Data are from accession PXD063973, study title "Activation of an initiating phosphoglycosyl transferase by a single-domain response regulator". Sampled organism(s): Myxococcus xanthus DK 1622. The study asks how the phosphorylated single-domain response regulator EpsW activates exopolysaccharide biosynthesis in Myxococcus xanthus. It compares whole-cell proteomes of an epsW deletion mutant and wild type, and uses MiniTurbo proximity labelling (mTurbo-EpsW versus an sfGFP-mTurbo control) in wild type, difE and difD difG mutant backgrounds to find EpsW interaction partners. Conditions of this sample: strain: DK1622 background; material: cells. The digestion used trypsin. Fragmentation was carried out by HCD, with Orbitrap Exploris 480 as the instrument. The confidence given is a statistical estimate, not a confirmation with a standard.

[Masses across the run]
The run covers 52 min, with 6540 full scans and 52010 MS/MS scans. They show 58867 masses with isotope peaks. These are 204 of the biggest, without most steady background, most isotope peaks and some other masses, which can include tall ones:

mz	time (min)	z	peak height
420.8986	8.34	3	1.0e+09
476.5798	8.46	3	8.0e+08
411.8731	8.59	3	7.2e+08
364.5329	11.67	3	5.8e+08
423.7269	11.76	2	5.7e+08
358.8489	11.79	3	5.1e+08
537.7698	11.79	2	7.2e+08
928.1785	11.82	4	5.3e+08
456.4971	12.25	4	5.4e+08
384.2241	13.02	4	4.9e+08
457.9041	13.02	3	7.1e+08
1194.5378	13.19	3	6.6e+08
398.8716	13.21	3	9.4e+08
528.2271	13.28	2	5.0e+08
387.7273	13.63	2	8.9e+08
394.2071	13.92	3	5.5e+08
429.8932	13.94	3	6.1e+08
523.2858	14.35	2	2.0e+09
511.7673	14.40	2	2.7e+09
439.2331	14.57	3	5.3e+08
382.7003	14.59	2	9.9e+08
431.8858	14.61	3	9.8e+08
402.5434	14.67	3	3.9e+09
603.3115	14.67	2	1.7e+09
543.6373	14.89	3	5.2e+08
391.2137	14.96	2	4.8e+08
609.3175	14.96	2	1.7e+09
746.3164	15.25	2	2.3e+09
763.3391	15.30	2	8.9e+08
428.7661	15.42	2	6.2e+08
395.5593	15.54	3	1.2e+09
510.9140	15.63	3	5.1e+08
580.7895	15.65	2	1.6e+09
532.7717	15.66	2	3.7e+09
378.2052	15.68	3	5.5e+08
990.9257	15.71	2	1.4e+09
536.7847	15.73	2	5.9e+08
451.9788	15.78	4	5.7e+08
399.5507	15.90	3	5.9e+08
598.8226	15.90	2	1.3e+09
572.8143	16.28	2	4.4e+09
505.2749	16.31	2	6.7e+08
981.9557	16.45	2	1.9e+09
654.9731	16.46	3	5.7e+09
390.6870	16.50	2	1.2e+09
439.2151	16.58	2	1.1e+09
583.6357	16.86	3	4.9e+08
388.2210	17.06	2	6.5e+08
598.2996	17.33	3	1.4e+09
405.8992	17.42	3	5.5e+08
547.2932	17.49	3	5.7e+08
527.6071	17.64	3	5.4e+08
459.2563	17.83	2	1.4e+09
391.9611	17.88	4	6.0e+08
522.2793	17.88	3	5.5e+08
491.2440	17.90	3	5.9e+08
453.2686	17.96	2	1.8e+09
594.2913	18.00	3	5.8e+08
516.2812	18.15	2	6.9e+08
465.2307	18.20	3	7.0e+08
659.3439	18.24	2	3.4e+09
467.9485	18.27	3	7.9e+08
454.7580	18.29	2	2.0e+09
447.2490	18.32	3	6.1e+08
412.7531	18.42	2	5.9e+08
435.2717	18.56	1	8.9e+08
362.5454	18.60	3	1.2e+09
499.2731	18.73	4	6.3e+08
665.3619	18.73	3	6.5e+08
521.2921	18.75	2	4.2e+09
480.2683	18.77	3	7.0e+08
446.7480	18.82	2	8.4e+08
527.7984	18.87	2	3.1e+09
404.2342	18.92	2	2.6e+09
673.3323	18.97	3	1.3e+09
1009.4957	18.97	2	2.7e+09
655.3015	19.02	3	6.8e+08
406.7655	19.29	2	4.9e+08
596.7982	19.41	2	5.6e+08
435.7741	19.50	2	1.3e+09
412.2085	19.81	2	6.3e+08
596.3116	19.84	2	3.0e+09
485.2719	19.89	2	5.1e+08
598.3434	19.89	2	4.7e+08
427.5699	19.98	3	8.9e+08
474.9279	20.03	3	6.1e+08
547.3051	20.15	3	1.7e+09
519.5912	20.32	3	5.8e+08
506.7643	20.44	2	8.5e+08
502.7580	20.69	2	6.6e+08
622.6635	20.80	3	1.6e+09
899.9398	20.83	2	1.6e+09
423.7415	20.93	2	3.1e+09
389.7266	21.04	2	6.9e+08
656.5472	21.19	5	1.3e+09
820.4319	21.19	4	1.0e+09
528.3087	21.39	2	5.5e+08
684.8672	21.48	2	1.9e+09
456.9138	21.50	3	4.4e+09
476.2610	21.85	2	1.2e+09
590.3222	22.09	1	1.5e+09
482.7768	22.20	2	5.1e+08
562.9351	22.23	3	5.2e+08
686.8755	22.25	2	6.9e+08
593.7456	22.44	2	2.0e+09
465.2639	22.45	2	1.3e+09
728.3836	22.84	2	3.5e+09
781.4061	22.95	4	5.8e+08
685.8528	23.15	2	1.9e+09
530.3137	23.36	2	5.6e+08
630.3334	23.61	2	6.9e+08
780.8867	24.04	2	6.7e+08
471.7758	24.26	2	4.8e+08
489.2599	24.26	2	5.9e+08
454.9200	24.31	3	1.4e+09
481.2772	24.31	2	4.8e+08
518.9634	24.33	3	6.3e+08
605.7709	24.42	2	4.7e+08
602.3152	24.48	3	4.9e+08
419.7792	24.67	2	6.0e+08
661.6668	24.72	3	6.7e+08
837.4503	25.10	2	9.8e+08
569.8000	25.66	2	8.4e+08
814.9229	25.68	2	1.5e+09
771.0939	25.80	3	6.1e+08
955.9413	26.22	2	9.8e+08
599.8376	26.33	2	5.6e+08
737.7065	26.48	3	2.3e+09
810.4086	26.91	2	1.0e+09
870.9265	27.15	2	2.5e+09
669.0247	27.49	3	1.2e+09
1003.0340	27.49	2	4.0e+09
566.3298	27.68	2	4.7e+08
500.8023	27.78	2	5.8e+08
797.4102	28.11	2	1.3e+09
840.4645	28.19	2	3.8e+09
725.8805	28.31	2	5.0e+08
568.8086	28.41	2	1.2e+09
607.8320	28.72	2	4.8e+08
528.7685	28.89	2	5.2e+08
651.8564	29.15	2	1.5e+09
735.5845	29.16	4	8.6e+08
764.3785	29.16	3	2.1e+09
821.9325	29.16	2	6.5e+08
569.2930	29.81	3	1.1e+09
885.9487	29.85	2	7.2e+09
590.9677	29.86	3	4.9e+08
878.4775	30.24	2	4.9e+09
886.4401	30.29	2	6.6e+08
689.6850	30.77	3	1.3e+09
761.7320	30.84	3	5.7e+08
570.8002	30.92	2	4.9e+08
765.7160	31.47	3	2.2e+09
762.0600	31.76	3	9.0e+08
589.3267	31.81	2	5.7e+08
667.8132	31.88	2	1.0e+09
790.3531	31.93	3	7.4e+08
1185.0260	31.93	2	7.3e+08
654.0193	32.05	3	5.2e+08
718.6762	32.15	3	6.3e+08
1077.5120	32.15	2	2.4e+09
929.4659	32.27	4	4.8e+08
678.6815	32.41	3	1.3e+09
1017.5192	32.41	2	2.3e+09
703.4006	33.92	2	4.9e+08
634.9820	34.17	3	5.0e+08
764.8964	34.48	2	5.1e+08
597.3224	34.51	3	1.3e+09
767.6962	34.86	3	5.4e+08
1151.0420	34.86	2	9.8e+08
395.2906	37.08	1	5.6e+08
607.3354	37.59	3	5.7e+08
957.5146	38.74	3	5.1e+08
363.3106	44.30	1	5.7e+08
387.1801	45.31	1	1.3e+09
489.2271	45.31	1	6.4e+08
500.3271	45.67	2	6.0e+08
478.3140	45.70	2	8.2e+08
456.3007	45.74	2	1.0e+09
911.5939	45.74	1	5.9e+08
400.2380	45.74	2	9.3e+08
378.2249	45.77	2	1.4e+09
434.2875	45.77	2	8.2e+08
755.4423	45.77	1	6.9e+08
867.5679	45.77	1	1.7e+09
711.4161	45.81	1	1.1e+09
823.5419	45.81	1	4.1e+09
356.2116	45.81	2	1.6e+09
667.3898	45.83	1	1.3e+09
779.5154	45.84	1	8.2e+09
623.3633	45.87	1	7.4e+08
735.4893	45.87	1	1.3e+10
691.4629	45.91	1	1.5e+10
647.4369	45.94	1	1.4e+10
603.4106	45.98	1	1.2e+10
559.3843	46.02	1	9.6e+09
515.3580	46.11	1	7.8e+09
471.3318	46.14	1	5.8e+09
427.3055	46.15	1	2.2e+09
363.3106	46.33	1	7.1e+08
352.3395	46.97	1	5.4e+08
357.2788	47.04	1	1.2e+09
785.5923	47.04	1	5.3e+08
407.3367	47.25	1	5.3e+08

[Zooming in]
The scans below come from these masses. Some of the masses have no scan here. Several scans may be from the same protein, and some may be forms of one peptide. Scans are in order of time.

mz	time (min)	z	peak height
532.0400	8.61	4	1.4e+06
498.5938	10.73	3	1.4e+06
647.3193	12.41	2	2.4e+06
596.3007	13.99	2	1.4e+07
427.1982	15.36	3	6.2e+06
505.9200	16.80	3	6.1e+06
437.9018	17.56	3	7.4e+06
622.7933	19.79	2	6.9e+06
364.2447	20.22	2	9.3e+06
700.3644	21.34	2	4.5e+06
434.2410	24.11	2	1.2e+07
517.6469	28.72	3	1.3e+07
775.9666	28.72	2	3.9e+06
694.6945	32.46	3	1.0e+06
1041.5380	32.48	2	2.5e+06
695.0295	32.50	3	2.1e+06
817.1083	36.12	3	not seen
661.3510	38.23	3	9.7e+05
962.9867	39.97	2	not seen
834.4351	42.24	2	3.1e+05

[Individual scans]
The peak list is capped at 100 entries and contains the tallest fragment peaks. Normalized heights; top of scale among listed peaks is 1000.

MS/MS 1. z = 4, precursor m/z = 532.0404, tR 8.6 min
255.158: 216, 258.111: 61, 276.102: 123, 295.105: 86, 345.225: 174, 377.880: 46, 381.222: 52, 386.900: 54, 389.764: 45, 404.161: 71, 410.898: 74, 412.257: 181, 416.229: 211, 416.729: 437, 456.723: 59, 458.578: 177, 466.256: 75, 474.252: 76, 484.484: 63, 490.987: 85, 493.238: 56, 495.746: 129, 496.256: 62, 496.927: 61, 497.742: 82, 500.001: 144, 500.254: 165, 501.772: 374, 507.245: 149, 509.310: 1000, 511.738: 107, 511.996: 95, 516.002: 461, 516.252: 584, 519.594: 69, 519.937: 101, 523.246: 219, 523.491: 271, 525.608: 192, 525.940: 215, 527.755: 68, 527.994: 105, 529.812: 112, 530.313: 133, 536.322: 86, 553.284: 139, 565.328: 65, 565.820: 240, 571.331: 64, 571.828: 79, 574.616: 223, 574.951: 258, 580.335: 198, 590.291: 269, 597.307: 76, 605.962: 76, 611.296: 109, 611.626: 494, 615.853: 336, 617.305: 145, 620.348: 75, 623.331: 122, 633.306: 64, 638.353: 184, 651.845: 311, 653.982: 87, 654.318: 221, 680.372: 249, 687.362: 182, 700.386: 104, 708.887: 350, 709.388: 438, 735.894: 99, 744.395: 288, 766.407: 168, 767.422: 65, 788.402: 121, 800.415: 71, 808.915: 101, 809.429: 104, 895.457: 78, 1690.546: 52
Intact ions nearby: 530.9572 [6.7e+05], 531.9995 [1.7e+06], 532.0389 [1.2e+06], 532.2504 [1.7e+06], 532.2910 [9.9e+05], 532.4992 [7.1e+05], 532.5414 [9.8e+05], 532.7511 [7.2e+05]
Sequences that fit:
1. GRPPKPKPEATAEGAEPPAPK, probability 90%
Assignments:
  255.158 y5^2
  258.111 internal AEG
  410.898 b12^3
  412.257 y4
  509.310 y5
  529.812 b10^2
  530.313 b10^2+i
  536.322 b5
  571.331 b11-H2O^2
  571.828 b11-NH3^2
  580.335 b11^2
  615.853 b12^2
  620.348 y6-H2O
  638.353 y6
  680.372 b13^2
  708.887 b14^2
  709.388 y7
  735.894 b15-NH3^2
  744.395 b15^2
  766.407 y8
  800.415 b16-NH3^2
  808.915 b16^2
  895.457 y9

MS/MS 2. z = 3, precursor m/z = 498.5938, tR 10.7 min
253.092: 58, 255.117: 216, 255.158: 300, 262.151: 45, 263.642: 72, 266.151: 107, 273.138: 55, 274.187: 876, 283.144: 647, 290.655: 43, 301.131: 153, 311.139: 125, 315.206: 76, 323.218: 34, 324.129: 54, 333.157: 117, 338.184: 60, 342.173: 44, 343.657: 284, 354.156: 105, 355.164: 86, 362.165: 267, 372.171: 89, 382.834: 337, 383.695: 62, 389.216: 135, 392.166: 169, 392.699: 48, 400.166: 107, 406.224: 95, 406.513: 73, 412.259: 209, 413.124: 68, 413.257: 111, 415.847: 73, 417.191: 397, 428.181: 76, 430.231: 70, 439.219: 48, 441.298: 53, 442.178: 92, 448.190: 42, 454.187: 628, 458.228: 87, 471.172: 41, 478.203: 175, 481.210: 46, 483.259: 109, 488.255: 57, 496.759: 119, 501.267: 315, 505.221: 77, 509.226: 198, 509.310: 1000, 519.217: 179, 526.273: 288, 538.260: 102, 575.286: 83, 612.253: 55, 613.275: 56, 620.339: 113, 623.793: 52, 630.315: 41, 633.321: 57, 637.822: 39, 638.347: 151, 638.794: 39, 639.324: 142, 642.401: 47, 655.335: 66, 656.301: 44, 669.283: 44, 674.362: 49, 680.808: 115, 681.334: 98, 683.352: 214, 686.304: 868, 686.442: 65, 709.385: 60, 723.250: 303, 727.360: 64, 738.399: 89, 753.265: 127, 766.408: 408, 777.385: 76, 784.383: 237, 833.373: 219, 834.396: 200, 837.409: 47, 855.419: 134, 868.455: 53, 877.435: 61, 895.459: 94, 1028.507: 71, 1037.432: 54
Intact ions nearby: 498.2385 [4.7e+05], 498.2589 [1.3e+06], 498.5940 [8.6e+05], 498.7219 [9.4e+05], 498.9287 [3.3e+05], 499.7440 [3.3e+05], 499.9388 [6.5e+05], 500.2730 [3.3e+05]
Sequences that fit:
1. AKTEAPEGAEPPAPK isolated at M+1, probability 99%
Assignments:
  255.158 y5^2
  266.151 internal PPA
  290.655 b6-H2O^2
  315.206 y3
  355.164 internal APEG
  383.695 b8-H2O^2
  392.699 b8^2
  412.259 y4
  430.231 b4
  439.219 y9-H2O^2
  483.259 b5-H2O
  496.759 y10^2
  501.267 b5
  509.310 y5
  620.339 y6-H2O
  638.347 y6
  638.794 y13-NH3^2
  709.385 y7
  727.360 b7
  766.408 y8
  784.383 b8
  837.409 b9-H2O
  855.419 b9
  877.435 y9-H2O
  895.459 y9

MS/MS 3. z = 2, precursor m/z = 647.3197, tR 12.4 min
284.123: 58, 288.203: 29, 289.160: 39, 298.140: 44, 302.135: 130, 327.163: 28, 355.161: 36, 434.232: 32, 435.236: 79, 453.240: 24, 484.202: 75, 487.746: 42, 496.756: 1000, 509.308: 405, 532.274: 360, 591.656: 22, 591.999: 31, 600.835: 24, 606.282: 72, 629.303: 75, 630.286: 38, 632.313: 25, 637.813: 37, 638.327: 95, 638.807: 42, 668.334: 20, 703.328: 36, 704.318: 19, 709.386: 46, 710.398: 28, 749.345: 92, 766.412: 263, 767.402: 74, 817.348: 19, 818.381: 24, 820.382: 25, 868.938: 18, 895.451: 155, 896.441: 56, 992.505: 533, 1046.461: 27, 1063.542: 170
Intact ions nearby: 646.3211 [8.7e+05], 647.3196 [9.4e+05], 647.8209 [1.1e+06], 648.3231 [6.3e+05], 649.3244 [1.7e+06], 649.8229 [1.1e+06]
Sequences that fit:
1. TEAPEGAEPPAPK, probability 99%
Assignments:
  284.123 b3-H2O
  298.140 internal EAP
  302.135 b3
  355.161 internal APEG
  484.202 internal PEGAE
  487.746 y10-H2O^2
  496.756 y10^2
  509.308 y5
  532.274 y11^2
  638.807 p-NH3^2
  709.386 y7
  766.412 y8
  895.451 y9
  992.505 y10
  1063.542 y11

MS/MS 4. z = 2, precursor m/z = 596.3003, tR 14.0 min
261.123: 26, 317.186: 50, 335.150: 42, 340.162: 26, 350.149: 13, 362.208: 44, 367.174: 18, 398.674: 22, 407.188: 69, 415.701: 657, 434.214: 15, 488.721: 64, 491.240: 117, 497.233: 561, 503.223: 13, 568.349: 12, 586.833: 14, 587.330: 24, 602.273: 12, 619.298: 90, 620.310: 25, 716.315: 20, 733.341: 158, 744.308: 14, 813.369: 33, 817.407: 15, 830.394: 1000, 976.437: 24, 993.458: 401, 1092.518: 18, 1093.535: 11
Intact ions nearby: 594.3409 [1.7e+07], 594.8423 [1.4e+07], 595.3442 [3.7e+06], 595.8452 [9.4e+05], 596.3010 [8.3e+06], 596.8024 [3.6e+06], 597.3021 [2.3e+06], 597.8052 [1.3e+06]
Sequences that fit:
1. VVYPNQGVC[+57.0215]R, probability 99%
Assignments:
  261.123 internal YP
  335.150 y2
  340.162 internal PNQ
  362.208 b3
  367.174 y6^2
  407.188 y7-NH3^2
  415.701 y7^2
  434.214 y3
  488.721 y8-NH3^2
  491.240 y4
  497.233 y8^2
  503.223 internal YPNQ
  602.273 y5-NH3
  619.298 y5
  716.315 y6-NH3
  733.341 y6
  813.369 y7-NH3
  830.394 y7
  976.437 y8-NH3
  993.458 y8
  1092.518 y9

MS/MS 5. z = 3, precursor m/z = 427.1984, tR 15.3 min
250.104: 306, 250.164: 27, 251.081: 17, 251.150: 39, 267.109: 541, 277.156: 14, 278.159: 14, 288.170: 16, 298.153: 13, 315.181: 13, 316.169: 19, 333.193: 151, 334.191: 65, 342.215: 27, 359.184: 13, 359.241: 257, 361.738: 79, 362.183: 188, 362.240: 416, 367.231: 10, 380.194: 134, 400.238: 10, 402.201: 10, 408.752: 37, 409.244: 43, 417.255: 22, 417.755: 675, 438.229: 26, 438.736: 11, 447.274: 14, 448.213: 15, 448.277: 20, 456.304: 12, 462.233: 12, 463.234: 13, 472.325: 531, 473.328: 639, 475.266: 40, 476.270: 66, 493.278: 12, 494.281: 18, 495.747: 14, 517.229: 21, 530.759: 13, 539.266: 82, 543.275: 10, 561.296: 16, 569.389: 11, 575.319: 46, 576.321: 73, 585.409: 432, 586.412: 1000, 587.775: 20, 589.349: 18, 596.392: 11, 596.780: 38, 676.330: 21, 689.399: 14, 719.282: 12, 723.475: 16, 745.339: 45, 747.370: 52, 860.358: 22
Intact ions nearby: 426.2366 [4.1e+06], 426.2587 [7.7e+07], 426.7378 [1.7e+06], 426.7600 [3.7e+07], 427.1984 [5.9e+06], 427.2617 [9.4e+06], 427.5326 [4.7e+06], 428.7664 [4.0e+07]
Sequences that fit:
1. SDSDKADLDWK, probability 99%
Assignments:
  267.109 b5^2
  315.181 y2-H2O
  316.169 y2-NH3
  333.193 y2
  438.229 y7^2
  448.213 y3
  495.747 y8^2
  530.759 y9-NH3^2
  539.266 y9^2
  561.296 y4
  587.775 y10-H2O^2
  596.780 y10^2
  676.330 y5
  719.282 b7
  747.370 y6
Likely co-fragmented peptide: EHILLAR (2+, m/z 426.26): y3 359.241, b3 380.194, y4 472.325, b4 493.278, y5 585.409

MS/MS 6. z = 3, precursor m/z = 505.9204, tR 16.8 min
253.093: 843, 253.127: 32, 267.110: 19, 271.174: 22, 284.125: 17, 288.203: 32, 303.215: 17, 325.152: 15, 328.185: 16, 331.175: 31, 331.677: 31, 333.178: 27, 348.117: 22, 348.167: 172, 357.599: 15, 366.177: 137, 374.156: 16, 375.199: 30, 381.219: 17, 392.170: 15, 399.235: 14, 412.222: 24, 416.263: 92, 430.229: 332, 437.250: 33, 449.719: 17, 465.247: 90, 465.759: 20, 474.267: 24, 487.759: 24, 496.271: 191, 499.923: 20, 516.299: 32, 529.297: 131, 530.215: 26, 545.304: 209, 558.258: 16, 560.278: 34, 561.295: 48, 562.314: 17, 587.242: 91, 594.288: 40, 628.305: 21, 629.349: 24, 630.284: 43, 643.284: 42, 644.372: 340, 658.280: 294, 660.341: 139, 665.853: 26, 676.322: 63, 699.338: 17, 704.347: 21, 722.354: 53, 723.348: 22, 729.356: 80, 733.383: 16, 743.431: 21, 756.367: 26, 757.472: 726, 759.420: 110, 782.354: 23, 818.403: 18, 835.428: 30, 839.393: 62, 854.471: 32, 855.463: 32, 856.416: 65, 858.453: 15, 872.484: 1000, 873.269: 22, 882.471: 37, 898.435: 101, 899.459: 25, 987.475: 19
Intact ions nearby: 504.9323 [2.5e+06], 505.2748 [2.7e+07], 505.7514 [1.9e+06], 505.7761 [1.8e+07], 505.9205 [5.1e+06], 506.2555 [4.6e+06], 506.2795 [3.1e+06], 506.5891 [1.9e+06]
Sequences that fit:
1. REEDGAVVMVPEGK, probability 99%
Assignments:
  284.125 internal PEG
  333.178 y3
  412.222 y4-H2O
  430.229 y4
  499.923 p-H2O^3
  529.297 y5
  530.215 b4
  587.242 b5
  630.284 a6
  658.280 b6
  660.341 y6
  676.322 b13-H2O^2
  759.420 y7
  839.393 b8-NH3
  856.416 b8
Likely co-fragmented peptide: HDLVEQLR (2+, m/z 505.27): b2 253.093, y2 288.203, b3 366.177, y3 416.263, b4 465.247, y4 545.304, b5 594.288, y5 644.372, b7 835.428, y7 872.484

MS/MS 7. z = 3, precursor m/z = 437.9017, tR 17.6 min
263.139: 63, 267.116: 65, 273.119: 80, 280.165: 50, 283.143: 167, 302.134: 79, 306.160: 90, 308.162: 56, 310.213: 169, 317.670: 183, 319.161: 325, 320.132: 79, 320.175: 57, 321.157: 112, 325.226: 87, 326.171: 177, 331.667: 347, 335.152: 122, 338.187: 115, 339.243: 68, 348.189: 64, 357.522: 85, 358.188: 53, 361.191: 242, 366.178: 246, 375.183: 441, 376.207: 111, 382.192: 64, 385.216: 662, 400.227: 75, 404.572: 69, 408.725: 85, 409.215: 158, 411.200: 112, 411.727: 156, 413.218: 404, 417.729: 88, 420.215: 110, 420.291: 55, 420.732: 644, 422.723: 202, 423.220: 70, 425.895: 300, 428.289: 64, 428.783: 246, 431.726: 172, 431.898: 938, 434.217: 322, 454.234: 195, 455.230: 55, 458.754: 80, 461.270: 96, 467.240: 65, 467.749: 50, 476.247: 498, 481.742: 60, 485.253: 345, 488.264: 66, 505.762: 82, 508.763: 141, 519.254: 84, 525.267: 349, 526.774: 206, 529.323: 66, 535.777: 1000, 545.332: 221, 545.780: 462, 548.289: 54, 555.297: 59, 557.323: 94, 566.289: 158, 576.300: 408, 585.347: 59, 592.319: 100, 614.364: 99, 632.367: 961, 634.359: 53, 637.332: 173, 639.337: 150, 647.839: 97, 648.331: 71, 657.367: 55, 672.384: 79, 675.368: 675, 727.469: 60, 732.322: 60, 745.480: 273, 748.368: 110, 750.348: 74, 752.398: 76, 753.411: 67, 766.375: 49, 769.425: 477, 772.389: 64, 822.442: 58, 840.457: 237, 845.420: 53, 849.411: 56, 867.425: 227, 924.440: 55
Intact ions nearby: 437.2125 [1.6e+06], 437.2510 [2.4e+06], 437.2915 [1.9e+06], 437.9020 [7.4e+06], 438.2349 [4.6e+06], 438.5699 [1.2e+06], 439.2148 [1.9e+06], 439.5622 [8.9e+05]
Sequences that fit:
1. QLTEAHSLLDGK, probability 99%
Assignments:
  302.134 y3-NH3
  319.161 y3
  326.171 b3-NH3
  331.667 b6-H2O^2
  357.522 y10^3
  375.183 b7-H2O^2
  376.207 y7-H2O^2
  385.216 y7^2
  411.727 y8-H2O^2
  420.732 y8^2
  431.726 b8-H2O^2
  431.898 p-H2O^3
  454.234 b4-H2O
  476.247 y9-H2O^2
  485.253 y9^2
  488.264 b9-H2O^2
  525.267 b5-H2O
  526.774 y10-H2O^2
  535.777 y10^2
  545.332 y5
  545.780 b10-H2O^2
  592.319 y11^2
  632.367 y6
  750.348 b7-NH3
  752.398 y7-NH3
  769.425 y7
  822.442 y8-H2O
  840.457 y8

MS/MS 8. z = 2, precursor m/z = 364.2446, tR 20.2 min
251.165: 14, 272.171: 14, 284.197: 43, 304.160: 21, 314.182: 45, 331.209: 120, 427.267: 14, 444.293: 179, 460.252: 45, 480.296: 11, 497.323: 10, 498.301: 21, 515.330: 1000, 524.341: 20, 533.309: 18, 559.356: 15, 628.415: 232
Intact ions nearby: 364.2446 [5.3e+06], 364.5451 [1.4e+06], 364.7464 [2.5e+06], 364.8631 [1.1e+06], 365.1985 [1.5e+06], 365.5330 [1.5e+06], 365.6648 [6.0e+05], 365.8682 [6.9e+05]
Sequences that fit:
1. VLAIGVR, probability 95%
Assignments:
  284.197 b3
  314.182 y3-NH3
  331.209 y3
  427.267 y4-NH3
  444.293 y4
  498.301 y5-NH3
  515.330 y5
  628.415 y6

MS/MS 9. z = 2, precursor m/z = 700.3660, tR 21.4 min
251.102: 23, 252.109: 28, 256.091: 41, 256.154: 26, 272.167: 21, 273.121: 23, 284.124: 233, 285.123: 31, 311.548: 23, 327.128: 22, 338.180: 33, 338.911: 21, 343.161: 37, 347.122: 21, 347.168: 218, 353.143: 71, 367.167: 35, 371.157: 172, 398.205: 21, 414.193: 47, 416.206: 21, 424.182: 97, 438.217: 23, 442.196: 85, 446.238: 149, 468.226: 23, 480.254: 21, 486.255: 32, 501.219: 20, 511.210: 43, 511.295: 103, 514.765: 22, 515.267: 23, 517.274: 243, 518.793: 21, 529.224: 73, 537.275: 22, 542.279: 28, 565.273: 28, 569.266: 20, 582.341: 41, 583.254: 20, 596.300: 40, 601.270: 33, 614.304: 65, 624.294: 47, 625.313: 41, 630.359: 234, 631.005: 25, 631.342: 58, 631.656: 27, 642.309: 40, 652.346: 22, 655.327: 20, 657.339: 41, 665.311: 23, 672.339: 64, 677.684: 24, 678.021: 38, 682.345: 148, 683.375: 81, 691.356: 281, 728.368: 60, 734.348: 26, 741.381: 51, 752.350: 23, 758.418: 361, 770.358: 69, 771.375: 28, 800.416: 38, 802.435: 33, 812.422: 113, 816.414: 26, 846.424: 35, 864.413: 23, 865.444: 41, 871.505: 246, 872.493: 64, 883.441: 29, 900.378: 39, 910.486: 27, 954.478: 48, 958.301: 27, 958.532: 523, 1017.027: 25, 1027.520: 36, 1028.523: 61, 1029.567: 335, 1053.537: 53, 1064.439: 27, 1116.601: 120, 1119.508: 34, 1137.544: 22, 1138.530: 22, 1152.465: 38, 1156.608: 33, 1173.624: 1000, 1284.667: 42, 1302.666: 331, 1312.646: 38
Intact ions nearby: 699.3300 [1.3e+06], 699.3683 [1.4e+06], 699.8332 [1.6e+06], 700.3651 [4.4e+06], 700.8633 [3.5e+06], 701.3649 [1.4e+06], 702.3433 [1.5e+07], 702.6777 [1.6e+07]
Sequences that fit:
1. PEGSASLQLAVGDR, probability 90%
Assignments:
  273.121 y2-NH3
  284.124 b3
  343.161 a4
  347.168 y3
  353.143 b4-H2O
  371.157 b4
  424.182 b5-H2O
  442.196 b5
  446.238 y4
  511.210 b6-H2O
  517.274 y5
  529.224 b6
  624.294 b7-H2O
  630.359 y6
  642.309 b7
  691.356 p-H2O^2
  741.381 y7-NH3
  752.350 b8-H2O
  758.418 y7
  770.358 b8
  865.444 b9-H2O
  871.505 y8
  883.441 b9
  954.478 b10
  958.532 y9
  1029.567 y10
  1116.601 y11
  1156.608 y12-NH3
  1173.624 y12
  1284.667 y13-H2O
  1302.666 y13

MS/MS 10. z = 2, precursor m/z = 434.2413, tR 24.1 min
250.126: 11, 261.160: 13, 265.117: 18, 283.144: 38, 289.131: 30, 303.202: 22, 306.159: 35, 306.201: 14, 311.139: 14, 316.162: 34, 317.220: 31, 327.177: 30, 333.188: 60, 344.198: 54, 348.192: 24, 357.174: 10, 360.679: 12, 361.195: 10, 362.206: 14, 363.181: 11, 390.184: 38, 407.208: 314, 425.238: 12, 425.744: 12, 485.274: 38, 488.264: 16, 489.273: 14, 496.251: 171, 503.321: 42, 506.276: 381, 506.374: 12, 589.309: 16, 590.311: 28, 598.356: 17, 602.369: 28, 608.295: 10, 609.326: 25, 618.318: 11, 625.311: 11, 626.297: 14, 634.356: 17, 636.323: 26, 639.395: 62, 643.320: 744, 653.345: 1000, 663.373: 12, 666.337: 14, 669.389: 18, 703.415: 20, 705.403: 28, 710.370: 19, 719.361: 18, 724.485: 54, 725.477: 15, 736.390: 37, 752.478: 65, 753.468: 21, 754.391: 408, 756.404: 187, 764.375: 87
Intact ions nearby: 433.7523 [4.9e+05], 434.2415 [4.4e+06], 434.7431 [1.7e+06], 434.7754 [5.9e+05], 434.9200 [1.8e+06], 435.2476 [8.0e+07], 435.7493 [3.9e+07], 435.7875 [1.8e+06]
Sequences that fit:
1. LTFVTMR, probability 99%
Assignments:
  289.131 y2-NH3
  306.159 y2
  327.177 y5^2
  344.198 b3-H2O
  348.192 internal TFV
  362.206 b3
  390.184 y3-NH3
  407.208 y3
  425.238 p-H2O^2
  425.744 p-H2O^2+i
  488.264 y4-H2O
  506.276 y4
  636.323 y5-NH3
  653.345 y5
  754.391 y6
Likely co-fragmented peptide: KLNEIAMSVIGK (3+, m/z 434.92): y3 317.220, b4 485.274, y5 503.321, b5 598.356, y6 634.356, b6 669.389

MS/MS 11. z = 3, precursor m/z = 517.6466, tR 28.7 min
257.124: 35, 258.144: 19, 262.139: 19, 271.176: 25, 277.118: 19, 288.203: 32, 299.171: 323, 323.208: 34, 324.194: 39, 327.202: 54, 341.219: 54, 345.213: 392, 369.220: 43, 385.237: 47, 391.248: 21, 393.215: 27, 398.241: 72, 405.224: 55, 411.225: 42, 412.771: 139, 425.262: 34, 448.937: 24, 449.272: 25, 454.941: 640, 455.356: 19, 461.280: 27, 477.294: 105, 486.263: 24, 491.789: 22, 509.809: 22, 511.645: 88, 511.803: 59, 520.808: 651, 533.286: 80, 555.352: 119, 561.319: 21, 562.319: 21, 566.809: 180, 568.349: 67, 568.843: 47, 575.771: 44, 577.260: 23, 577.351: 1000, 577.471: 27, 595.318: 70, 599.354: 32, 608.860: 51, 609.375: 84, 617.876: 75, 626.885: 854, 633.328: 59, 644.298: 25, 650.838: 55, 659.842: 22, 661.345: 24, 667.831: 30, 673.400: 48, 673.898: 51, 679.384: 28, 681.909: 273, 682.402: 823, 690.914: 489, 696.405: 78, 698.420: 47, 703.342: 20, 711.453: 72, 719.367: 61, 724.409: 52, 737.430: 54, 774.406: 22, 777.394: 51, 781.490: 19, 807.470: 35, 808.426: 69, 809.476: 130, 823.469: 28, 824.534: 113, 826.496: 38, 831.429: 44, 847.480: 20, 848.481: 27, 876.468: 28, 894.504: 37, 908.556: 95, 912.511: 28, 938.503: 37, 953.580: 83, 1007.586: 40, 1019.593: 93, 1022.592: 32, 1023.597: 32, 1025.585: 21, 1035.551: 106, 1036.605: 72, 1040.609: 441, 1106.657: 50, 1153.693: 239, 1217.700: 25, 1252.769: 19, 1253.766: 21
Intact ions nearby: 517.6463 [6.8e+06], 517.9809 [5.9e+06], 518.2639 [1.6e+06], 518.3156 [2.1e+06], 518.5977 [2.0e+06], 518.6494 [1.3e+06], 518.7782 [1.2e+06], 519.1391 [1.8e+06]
Sequences that fit:
1. GLQVLSELRPLPTK, probability 99%
Assignments:
  271.176 a3
  299.171 b3
  327.202 y3-H2O
  341.219 internal LQV
  345.213 y3
  398.241 b4
  412.771 y7^2
  477.294 y8^2
  486.263 internal SELR
  511.645 p-H2O^3
  511.803 y9-H2O^2
  520.808 y9^2
  555.352 y5
  568.349 y10-H2O^2
  568.843 y10-NH3^2
  577.351 y10^2
  617.876 y11-H2O^2
  626.885 y11^2
  681.909 y12-H2O^2
  682.402 y12-NH3^2
  690.914 y12^2
  711.453 y6
  824.534 y7
  953.580 y8
  1022.592 y9-H2O
  1023.597 y9-H2O+i
  1040.609 y9
  1153.693 y10
  1252.769 y11
  1253.766 y11+i
Likely co-fragmented peptide: KFELDPTWQVMR (3+, m/z 517.27): y4 533.286, b5 633.328, y5 719.367, b7 831.429

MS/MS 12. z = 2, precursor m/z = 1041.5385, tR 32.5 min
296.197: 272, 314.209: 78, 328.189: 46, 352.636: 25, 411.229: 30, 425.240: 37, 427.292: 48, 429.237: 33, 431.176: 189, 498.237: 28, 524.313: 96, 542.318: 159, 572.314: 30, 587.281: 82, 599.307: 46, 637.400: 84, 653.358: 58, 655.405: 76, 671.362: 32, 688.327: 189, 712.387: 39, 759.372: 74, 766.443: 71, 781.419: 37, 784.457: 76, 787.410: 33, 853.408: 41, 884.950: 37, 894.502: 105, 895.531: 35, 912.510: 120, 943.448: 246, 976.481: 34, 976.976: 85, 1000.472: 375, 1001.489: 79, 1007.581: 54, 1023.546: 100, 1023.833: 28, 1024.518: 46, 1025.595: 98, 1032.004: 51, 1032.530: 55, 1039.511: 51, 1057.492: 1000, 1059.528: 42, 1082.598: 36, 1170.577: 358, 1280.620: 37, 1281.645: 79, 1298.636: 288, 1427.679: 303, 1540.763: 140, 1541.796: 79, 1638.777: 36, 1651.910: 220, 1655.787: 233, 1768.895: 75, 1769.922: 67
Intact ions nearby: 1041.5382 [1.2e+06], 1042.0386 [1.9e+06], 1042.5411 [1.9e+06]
Sequences that fit:
1. LTVLDLEQLGGPSATRPEGE, probability 99%
Assignments:
  296.197 b3-H2O
  314.209 b3
  328.189 internal VLD
  427.292 b4
  429.237 internal TVLD
  431.176 y4
  524.313 b5-H2O
  542.318 b5
  587.281 y5
  637.400 b6-H2O
  655.405 b6
  688.327 y6
  759.372 y7
  766.443 b7-H2O
  784.457 b7
  884.950 y17^2
  894.502 b8-H2O
  912.510 b8
  943.448 y9
  976.481 y19-NH3^2
  1000.472 y10
  1007.581 b9-H2O
  1025.595 b9
  1032.530 p-H2O^2
  1057.492 y11
  1082.598 b10
  1170.577 y12
  1280.620 y13-H2O
  1298.636 y13
  1427.679 y14
  1540.763 y15
  1638.777 y16-NH3
  1651.910 b16
  1655.787 y16
  1768.895 y17

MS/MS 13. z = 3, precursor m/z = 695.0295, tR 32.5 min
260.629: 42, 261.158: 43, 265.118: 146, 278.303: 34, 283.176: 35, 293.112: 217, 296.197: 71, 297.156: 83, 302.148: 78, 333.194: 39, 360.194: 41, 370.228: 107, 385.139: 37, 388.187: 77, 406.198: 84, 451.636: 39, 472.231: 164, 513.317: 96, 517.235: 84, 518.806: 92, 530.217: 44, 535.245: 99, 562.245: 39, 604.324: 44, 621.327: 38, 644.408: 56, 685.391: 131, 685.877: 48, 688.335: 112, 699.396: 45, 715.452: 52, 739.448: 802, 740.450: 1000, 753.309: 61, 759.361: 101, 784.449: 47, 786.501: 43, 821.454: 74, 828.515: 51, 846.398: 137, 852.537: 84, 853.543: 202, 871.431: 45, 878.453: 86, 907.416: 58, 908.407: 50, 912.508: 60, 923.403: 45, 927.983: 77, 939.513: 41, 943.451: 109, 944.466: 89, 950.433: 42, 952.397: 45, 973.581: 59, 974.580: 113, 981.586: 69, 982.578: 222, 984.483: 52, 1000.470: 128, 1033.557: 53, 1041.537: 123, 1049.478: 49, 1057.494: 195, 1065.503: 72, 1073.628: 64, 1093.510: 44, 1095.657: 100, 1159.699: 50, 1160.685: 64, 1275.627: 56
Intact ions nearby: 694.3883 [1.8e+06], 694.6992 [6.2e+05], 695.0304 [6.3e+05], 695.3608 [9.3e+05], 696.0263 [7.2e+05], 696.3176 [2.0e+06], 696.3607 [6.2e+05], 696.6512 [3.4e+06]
Sequences that fit:
1. LTVLDLEQLGGPSATRPEGE isolated at M+1, probability 90%
Assignments:
  296.197 b3-H2O
  472.231 y9^2
  688.335 y6
  759.361 y7
  784.449 b7
  846.398 y8
  912.508 b8
  939.513 b18^2
  943.451 y9
  1000.470 y10
  1041.537 p^2
  1057.494 y11

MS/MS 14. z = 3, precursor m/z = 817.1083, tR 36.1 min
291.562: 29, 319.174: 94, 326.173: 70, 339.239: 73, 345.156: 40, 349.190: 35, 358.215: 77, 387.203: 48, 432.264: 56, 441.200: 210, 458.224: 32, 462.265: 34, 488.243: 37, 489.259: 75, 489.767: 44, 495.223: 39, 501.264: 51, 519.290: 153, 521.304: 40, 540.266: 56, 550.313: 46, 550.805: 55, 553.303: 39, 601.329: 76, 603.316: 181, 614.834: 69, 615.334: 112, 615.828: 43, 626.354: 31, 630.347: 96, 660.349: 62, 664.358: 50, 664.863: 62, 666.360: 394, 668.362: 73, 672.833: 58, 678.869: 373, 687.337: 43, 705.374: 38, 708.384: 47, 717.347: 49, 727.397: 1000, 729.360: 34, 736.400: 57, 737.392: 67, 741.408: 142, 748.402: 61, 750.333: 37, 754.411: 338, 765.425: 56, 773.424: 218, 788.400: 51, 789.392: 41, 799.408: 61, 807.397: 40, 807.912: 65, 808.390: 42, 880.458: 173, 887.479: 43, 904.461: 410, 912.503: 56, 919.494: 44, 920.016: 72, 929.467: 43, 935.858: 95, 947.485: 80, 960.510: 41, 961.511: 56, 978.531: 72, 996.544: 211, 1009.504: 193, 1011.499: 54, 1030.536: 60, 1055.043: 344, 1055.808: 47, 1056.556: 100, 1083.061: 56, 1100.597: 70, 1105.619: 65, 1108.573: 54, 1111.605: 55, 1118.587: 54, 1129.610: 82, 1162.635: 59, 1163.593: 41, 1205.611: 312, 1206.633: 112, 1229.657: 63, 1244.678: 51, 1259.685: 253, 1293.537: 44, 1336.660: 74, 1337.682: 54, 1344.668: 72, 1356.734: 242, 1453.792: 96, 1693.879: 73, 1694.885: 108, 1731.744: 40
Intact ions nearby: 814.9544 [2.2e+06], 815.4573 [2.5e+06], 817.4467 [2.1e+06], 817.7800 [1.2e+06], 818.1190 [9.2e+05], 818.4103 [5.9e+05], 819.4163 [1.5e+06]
Sequences that fit:
1. ELPKAELSQPPPGPFLFLTPDR, probability 90%
Assignments:
  326.173 b6-NH3^2
  339.239 internal LPK
  349.190 internal PPPG
  358.215 internal PFL
  387.203 y3
  458.224 internal ELSQ
  488.243 y4
  489.767 b9-H2O^2
  521.304 b5-H2O
  553.303 y9^2
  601.329 y5
  626.354 internal PKAELS
  630.347 y11^2
  664.358 b13-NH3^2
  664.863 b13-NH3^2+i
  668.362 b6
  678.869 y12^2
  727.397 y13^2
  736.400 y20^3
  748.402 y6
  947.485 y17-NH3^2
  978.531 b9-H2O
  996.544 b9
  1105.619 y9
  1129.610 b21-NH3^2
  1162.635 y10
  1259.685 y11
  1356.734 y12
  1453.792 y13

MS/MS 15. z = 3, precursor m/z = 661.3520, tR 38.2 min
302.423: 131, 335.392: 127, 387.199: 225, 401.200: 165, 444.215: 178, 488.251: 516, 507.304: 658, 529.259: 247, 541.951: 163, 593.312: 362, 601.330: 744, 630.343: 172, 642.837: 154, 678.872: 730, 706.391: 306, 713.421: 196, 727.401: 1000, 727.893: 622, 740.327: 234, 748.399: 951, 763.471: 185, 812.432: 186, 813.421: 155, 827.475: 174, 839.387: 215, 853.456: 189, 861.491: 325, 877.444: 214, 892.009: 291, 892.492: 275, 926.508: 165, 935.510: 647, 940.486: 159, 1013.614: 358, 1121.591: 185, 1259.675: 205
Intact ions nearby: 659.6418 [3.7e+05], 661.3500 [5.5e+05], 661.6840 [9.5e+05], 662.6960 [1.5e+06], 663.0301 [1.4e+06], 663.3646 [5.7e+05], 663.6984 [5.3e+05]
Compared with scan 14, the neutral mass is about 467.27 Da lighter. Recurring here: that scan's y3, y4, y5, y6, y11, y11^2, y12^2 and y13^2.
Sequences that fit:
1. AELSQPPPGPFLFLTPDR, probability 99%
Assignments:
  387.199 y3
  401.200 b4
  488.251 y4
  529.259 b5
  593.312 internal PPPGPF
  601.330 y5
  630.343 y11^2
  678.872 y12^2
  727.401 y13^2
  748.399 y6
  861.491 y7
  877.444 b9
  1259.675 y11

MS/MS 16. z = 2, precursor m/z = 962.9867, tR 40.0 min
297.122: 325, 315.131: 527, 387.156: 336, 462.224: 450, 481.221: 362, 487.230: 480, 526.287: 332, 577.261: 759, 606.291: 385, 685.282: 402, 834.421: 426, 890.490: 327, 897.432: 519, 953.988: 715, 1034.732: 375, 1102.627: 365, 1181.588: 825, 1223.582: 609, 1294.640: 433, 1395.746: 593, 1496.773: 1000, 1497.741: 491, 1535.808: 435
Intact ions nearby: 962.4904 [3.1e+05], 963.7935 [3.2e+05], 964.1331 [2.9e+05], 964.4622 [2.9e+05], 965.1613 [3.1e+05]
Sequences that fit: no peptide assigned

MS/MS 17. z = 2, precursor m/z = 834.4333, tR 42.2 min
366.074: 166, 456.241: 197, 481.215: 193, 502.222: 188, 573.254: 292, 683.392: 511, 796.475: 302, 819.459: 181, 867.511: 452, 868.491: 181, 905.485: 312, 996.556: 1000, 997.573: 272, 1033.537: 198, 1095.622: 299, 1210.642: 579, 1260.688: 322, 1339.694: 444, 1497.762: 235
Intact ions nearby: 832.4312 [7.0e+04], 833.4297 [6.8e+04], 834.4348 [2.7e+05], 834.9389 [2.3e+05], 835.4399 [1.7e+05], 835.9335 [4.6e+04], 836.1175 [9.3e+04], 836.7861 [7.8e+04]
Sequences that fit:
1. VASAEDVEAIFTFLR, probability 99%
Assignments:
  573.254 b6
  683.392 y5
  796.475 y6
  867.511 y7
  996.556 y8
  1095.622 y9
  1210.642 y10
  1339.694 y11
  1497.762 y13

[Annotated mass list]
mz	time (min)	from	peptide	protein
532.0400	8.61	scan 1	GRPPKPKPEATAEGAEPPAPK	carD
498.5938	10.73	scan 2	AKTEAPEGAEPPAPK isolated at M+1	carD
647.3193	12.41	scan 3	TEAPEGAEPPAPK	carD
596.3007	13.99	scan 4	VVYPNQGVC[+57.0215]R	carD
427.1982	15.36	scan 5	SDSDKADLDWK	carD
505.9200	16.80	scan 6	REEDGAVVMVPEGK	carD
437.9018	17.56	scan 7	QLTEAHSLLDGK	cheW
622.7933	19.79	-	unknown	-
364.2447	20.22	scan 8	VLAIGVR	carD
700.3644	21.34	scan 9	PEGSASLQLAVGDR	carD
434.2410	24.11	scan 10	LTFVTMR	carD
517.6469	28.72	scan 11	GLQVLSELRPLPTK	carD
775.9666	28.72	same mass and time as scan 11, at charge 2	GLQVLSELRPLPTK	carD
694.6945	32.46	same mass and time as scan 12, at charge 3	LTVLDLEQLGGPSATRPEGE	cheW
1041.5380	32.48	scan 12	LTVLDLEQLGGPSATRPEGE	cheW
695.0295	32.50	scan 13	LTVLDLEQLGGPSATRPEGE isolated at M+1	cheW
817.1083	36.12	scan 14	ELPKAELSQPPPGPFLFLTPDR	cheW
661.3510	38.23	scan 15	AELSQPPPGPFLFLTPDR	cheW
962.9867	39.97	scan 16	unknown	-
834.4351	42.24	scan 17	VASAEDVEAIFTFLR	carD

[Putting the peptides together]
- Scans 1, 2, 3, 4, 5, 6, 8, 9, 10, 11 and 17: 11 peptides of Transcriptional regulator CarD (carD, Q1D0R2). These scans cover residues 2-25, 39-66, 68-93, 117-130, 242-256 and 259-279 of its 316 residues.
- Scans 7, 12, 13, 14 and 15: 4 peptides of Chemotaxis protein CheW (cheW, Q1D8X1). These scans cover residues 16-27 and 153-194 of its 194 residues.